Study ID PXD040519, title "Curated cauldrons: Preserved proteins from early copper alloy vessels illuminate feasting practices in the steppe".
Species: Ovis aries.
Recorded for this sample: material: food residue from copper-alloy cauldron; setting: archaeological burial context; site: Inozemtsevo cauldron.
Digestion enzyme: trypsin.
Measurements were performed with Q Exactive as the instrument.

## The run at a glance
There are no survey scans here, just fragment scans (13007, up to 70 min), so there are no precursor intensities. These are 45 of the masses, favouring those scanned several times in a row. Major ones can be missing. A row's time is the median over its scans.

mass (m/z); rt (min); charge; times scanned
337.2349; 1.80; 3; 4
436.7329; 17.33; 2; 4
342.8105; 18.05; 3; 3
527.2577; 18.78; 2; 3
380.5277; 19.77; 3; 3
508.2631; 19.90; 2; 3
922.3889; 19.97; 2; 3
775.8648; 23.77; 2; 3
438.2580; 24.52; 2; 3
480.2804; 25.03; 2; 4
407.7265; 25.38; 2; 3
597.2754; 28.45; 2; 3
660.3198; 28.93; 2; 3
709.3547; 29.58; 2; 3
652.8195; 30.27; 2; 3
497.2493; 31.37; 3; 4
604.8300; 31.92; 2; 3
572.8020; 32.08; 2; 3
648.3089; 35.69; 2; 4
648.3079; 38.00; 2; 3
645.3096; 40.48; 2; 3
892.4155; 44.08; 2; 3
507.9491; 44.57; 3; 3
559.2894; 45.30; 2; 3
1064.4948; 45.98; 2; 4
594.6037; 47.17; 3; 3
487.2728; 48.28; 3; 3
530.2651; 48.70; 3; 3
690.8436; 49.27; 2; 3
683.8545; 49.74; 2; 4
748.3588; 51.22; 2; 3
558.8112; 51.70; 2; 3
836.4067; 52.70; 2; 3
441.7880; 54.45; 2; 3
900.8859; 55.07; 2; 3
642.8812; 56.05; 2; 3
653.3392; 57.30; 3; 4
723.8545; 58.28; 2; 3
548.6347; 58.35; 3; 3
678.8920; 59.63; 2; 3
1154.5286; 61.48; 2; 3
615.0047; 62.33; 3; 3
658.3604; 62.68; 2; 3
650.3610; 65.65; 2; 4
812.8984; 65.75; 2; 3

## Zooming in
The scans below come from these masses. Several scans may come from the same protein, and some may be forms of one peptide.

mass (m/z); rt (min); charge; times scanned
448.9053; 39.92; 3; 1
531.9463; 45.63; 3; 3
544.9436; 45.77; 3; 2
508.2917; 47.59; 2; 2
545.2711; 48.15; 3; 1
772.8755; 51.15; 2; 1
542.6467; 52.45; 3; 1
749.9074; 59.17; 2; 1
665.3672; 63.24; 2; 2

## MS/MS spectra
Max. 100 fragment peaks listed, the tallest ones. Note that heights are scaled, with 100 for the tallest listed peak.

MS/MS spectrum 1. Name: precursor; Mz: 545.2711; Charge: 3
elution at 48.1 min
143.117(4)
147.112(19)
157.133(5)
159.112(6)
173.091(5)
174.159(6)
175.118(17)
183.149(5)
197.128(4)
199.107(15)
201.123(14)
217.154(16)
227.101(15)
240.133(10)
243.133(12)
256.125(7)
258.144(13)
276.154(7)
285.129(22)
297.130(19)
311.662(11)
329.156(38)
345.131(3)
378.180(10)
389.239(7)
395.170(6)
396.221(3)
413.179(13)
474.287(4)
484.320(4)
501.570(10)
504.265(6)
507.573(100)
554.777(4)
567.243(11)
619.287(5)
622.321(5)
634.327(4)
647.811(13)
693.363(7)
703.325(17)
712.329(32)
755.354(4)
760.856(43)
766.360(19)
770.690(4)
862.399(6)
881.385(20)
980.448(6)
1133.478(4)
Possible sequences:
1. IPEGEKVDFDDIQ[Deamidated]K (confidence 99%)
From: Troponin T3, fast skeletal type (TNNT3, A0AC11B8U0)
Annotated peaks: y1 at 147.112 | y2 at 276.154 | y3 at 389.239 | y4 at 504.265 | y5 at 619.287 | y6 at 766.360 | y7 at 881.385 | y8 at 980.448 | y9++ at 554.777 | y11++ at 647.811 | y12++ at 712.329 | y13++ at 760.856 | y13+++ at 507.573 | y2-H2O at 258.144 | y12-H2O++ at 703.325 | a2 at 183.149

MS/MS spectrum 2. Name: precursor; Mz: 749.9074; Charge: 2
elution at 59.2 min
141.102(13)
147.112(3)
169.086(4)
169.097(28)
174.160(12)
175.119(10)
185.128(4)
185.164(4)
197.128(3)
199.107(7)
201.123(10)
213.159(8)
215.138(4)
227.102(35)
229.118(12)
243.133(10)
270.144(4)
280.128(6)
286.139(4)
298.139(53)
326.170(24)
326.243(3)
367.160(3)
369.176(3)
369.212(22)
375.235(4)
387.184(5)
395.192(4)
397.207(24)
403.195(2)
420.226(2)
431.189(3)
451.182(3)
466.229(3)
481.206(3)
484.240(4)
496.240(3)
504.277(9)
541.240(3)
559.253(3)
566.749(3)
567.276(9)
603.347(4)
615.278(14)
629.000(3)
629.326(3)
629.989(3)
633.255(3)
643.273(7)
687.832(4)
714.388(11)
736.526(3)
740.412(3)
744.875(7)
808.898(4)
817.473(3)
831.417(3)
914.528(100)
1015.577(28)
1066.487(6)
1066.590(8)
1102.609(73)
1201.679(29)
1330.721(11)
Possible sequences:
1. APQ[Deamidated]VSTPTLVEISR (confidence 99%)
From: Albumin (ALB, P14639)
Annotated peaks: y1 at 175.119 | y3 at 375.235 | y4 at 504.277 | y5 at 603.347 | y7 at 817.473 | y8 at 914.528 | y9 at 1015.577 | y10 at 1102.609 | y11 at 1201.679 | y12 at 1330.721 | y13++ at 714.388 | b2 at 169.097 | b3 at 298.139 | b4 at 397.207 | b5 at 484.240 | b3-H2O at 280.128 | b5-H2O at 466.229 | b6-H2O at 567.276 | a2 at 141.102 | a3 at 270.144 | a4 at 369.212 | internal LV-CO at 185.164 | internal TL-H2O at 197.128 | internal TP at 199.107 | internal IS at 201.123 | internal LV at 213.159 | internal TL at 215.138 | internal PQ[Deamidated] at 227.102 | internal Q[Deamidated]V at 229.118 | internal EI at 243.133 | internal STP at 286.139 | internal PQ[Deamidated]V at 326.170 | internal STPT at 387.184

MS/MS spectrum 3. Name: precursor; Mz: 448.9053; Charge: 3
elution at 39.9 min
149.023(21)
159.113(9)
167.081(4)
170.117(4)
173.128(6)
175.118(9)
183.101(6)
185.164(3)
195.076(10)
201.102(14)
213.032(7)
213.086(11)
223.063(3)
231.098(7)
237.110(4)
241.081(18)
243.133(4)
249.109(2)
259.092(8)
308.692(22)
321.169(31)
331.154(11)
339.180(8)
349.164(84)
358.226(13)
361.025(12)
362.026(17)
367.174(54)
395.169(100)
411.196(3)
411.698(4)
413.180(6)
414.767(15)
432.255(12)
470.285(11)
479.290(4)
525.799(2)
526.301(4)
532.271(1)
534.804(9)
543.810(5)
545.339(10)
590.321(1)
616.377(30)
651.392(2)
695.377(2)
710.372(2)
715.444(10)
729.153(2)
Possible sequences:
1. EEEELVALKER (confidence 99%)
From: Troponin T3, fast skeletal type (TNNT3, A0AC11B8U0)
Annotated peaks: y1 at 175.118 | y3 at 432.255 | y4 at 545.339 | y5 at 616.377 | y5++ at 308.692 | y6 at 715.444 | y6++ at 358.226 | y7++ at 414.767 | y8++ at 479.290 | y9++ at 543.810 | b2 at 259.092 | y8-H2O++ at 470.285 | y9-H2O++ at 534.804 | b2-H2O at 241.081 | a2 at 231.098

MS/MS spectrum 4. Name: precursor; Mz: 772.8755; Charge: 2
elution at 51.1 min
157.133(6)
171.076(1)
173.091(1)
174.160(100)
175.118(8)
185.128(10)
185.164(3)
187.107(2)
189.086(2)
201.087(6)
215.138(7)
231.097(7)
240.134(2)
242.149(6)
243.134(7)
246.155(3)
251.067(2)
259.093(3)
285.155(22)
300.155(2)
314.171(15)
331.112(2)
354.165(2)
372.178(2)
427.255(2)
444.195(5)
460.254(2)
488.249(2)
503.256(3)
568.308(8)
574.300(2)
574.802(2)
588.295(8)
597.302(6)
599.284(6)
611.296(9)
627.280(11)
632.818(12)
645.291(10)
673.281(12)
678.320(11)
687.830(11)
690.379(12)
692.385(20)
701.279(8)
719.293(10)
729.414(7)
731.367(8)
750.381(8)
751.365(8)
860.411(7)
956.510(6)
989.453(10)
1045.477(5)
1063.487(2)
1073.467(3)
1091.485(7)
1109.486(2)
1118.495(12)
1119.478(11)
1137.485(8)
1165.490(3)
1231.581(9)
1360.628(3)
Possible sequences:
1. IAQ[Deamidated]LEEQ[Deamidated]VEQEAR (confidence 99%)
From: Myosin-11 (JEQ12_012369, A0A6P7DER3)
Annotated peaks: y1 at 175.118 | y2 at 246.155 | y4 at 503.256 | y6 at 731.367 | y7 at 860.411 | y8 at 989.453 | y9 at 1118.495 | y10 at 1231.581 | y11 at 1360.628 | b2 at 185.128 | b3 at 314.171 | b4 at 427.255 | a2 at 157.133

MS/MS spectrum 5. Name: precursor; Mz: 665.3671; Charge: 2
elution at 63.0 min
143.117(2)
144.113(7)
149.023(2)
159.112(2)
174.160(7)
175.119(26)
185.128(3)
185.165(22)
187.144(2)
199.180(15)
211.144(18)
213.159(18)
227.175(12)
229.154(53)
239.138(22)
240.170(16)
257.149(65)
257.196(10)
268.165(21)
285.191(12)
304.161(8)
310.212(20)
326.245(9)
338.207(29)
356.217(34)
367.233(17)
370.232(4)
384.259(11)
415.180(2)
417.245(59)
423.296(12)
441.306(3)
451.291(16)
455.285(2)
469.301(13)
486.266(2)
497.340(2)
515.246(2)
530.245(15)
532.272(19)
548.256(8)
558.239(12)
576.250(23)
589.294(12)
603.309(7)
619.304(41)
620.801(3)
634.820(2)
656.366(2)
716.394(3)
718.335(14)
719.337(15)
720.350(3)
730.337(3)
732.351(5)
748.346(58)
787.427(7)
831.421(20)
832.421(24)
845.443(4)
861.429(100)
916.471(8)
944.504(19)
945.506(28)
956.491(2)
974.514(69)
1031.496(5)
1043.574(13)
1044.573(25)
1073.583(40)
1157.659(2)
Possible sequences:
1. QRKAALEEVER with an M+1 precursor (confidence 65%)
From: Plectin (PLEC, A0AC11DDR3), if the peptide is right
Annotated peaks: y1 at 175.119 | y2 at 304.161 | y4 at 532.272 | y8 at 916.471 | y9 at 1044.573 | y4-NH3 at 515.246

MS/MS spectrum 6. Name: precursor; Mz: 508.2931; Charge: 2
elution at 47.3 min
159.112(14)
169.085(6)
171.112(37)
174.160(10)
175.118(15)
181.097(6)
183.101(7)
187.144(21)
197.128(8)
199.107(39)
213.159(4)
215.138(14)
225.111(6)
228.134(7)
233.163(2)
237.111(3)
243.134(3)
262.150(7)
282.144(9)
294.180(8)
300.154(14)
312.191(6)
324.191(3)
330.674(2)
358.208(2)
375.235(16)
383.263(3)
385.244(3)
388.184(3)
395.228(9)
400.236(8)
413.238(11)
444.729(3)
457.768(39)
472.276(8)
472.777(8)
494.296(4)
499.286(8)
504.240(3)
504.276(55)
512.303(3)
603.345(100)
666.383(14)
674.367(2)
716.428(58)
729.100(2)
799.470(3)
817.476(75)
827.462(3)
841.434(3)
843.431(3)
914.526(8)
Against scan 2, this peptide measures about 483.23 Da lighter. Shared peaks include scan 2's y1, y3, y4, y5, y7 and y8.
Possible sequences:
1. TPTLVEISR (confidence 99%)
From: Albumin (ALB, P14639)
Annotated peaks: y1 at 175.118 | y2 at 262.150 | y3 at 375.235 | y4 at 504.276 | y5 at 603.345 | y6 at 716.428 | y7 at 817.476 | y8 at 914.526 | y8++ at 457.768 | b2 at 199.107 | b3 at 300.154 | b4 at 413.238 | b5 at 512.303 | y3-NH3 at 358.208 | y7-H2O at 799.470 | y7-H2O++ at 400.236 | b2-H2O at 181.097 | b3-H2O at 282.144 | b4-H2O at 395.228 | b5-H2O at 494.296 | a2 at 171.112 | a4 at 385.244 | precursor-H2O++ at 499.286 | internal TL-CO at 187.144 | internal TL-H2O at 197.128 | internal LV at 213.159 | internal TL at 215.138 | internal EI at 243.134 | internal PTL-H2O at 294.180 | internal PTL at 312.191

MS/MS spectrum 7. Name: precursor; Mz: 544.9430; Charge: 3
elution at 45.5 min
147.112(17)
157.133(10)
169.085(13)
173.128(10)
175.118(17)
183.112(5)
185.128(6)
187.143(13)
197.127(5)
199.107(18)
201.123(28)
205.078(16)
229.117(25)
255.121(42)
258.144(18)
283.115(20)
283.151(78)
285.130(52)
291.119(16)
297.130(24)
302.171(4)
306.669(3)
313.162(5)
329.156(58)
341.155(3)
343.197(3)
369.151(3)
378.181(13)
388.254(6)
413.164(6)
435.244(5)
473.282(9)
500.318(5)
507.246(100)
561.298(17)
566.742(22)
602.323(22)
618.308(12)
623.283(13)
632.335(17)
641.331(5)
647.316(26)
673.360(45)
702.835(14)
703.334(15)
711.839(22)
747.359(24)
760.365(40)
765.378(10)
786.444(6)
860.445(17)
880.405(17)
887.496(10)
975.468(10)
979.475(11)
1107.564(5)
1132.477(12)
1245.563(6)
Compared with scan 1, the neutral mass is about 0.98 Da lighter. Recurring here: scan 1's y1. Moved by the same mass: scan 1's y3 to 388.254, y5 to 618.308, y6 to 765.378, y7 to 880.405, y8 to 979.475.
Possible sequences:
1. IPEGEKVDFDDIQK (confidence 99%)
From: Troponin T3, fast skeletal type (TNNT3, A0AC11B8U0)
Annotated peaks: y1 at 147.112 | y3 at 388.254 | y5 at 618.308 | y6 at 765.378 | y7 at 880.405 | y8 at 979.475 | y9 at 1107.564 | y11++ at 647.316 | y12++ at 711.839 | y13++ at 760.365 | y13+++ at 507.246 | b11 at 1245.563 | b11++ at 623.283 | y2-NH3 at 258.144 | y6-H2O at 747.359 | y12-H2O++ at 702.835 | y12-NH3++ at 703.334 | internal KVD at 343.197 | internal PEGE at 413.164

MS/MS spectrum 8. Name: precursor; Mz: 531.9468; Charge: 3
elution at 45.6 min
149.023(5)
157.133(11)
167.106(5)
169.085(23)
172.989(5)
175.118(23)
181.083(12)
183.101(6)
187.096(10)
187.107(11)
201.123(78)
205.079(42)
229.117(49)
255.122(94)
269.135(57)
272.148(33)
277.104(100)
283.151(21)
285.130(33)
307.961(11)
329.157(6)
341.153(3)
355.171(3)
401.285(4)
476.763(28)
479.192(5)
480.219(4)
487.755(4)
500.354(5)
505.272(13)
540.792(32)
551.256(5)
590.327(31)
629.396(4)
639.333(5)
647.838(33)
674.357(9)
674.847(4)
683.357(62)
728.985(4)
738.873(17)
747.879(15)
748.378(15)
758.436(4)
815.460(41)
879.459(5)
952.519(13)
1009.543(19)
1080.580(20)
Possible sequences:
1. VEADVAGHGQ[Deamidated]EVLIR (confidence 99%)
From: Myoglobin (MB, P02190)
Annotated peaks: y1 at 175.118 | y3 at 401.285 | y4 at 500.354 | y5 at 629.396 | y6 at 758.436 | y7 at 815.460 | y8 at 952.519 | y8++ at 476.763 | y9 at 1009.543 | y9++ at 505.272 | y10 at 1080.580 | y10++ at 540.792 | y11++ at 590.327 | y12++ at 647.838 | y13++ at 683.357 | y14++ at 747.879 | b2 at 229.117 | y12-NH3++ at 639.333 | y13-H2O++ at 674.357 | y13-NH3++ at 674.847 | y14-H2O++ at 738.873 | a2 at 201.123 | y14++ isotope at 748.378

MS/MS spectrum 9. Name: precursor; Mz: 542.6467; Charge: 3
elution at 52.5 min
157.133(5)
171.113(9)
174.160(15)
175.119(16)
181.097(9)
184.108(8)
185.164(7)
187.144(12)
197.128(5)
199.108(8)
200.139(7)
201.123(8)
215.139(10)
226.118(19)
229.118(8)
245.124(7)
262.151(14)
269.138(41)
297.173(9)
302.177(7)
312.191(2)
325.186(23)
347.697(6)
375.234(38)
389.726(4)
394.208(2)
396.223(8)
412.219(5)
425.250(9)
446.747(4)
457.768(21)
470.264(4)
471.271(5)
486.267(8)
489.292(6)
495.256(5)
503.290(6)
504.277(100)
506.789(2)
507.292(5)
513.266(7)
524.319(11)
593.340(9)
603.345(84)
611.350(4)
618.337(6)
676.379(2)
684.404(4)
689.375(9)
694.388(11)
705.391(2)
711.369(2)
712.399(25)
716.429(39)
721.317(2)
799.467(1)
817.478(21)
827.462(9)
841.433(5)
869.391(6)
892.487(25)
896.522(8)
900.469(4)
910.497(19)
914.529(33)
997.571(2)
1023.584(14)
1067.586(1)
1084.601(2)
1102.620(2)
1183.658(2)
Relative to scan 6, this peptide measures about 610.35 Da heavier. The peaks in common include scan 6's y2, y3, y4, y5, y6, y7, y8 and y8++. Shifted by that mass: that scan's b3 to 910.497 (b9 here), b4 to 1023.584 (b10 here).
Possible sequences:
1. KAPQVSTPTLVEISR (confidence 99%)
From: Albumin (ALB, P14639)
Annotated peaks: y1 at 175.119 | y2 at 262.151 | y3 at 375.234 | y4 at 504.277 | y5 at 603.345 | y5++ at 302.177 | y6 at 716.429 | y7 at 817.478 | y8 at 914.529 | y8++ at 457.768 | b2 at 200.139 | b4 at 425.250 | b5 at 524.319 | b6 at 611.350 | b7 at 712.399 | b9 at 910.497 | b10 at 1023.584 | y2-NH3 at 245.124 | y4-H2O at 486.267 | y7-H2O at 799.467 | y8-H2O at 896.522 | y9-H2O at 997.571 | y10-H2O at 1084.601 | y11-H2O at 1183.658 | y13-NH3++ at 705.391 | b5-NH3 at 507.292 | b6-H2O at 593.340 | b6-H2O++ at 297.173 | b7-H2O at 694.388 | b7-H2O++ at 347.697 | b8-H2O++ at 396.223 | b9-H2O at 892.487 | b9-H2O++ at 446.747 | b10-H2O++ at 503.290 | a7 at 684.404 | internal TP-CO at 171.113 | internal TP-H2O at 181.097 | internal TL-CO at 187.144 | internal TL-H2O at 197.128 | internal TP at 199.108 | internal IS at 201.123 | internal TL at 215.139 | internal PQ at 226.118 | internal VE at 229.118 | internal PTL at 312.191 | internal PQV at 325.186 | internal PQVS at 412.219 | internal PQVST at 513.266

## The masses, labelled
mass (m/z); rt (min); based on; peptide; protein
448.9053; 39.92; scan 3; EEEELVALKER; TNNT3
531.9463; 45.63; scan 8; VEADVAGHGQ[Deamidated]EVLIR; MB
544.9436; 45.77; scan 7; IPEGEKVDFDDIQK; TNNT3
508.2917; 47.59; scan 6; TPTLVEISR; ALB
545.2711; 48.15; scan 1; IPEGEKVDFDDIQ[Deamidated]K; TNNT3
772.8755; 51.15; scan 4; IAQ[Deamidated]LEEQ[Deamidated]VEQEAR; Myosin-11 (A0A6P7DER3)
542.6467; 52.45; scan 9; KAPQVSTPTLVEISR; ALB
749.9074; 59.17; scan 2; APQ[Deamidated]VSTPTLVEISR; ALB
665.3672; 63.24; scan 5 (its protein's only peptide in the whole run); QRKAALEEVER with an M+1 precursor (uncertain); PLEC, if the peptide is right (rests on one peptide)

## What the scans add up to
- Scans 1, 3 and 7: 2 peptides of Troponin T3, fast skeletal type (TNNT3, A0AC11B8U0). These scans cover residues 243-256 and 280-290 of its 453 residues.
- Scans 2, 6 and 9: 3 peptides of Albumin (ALB, P14639). These scans cover residues 437-451 of its 607 residues.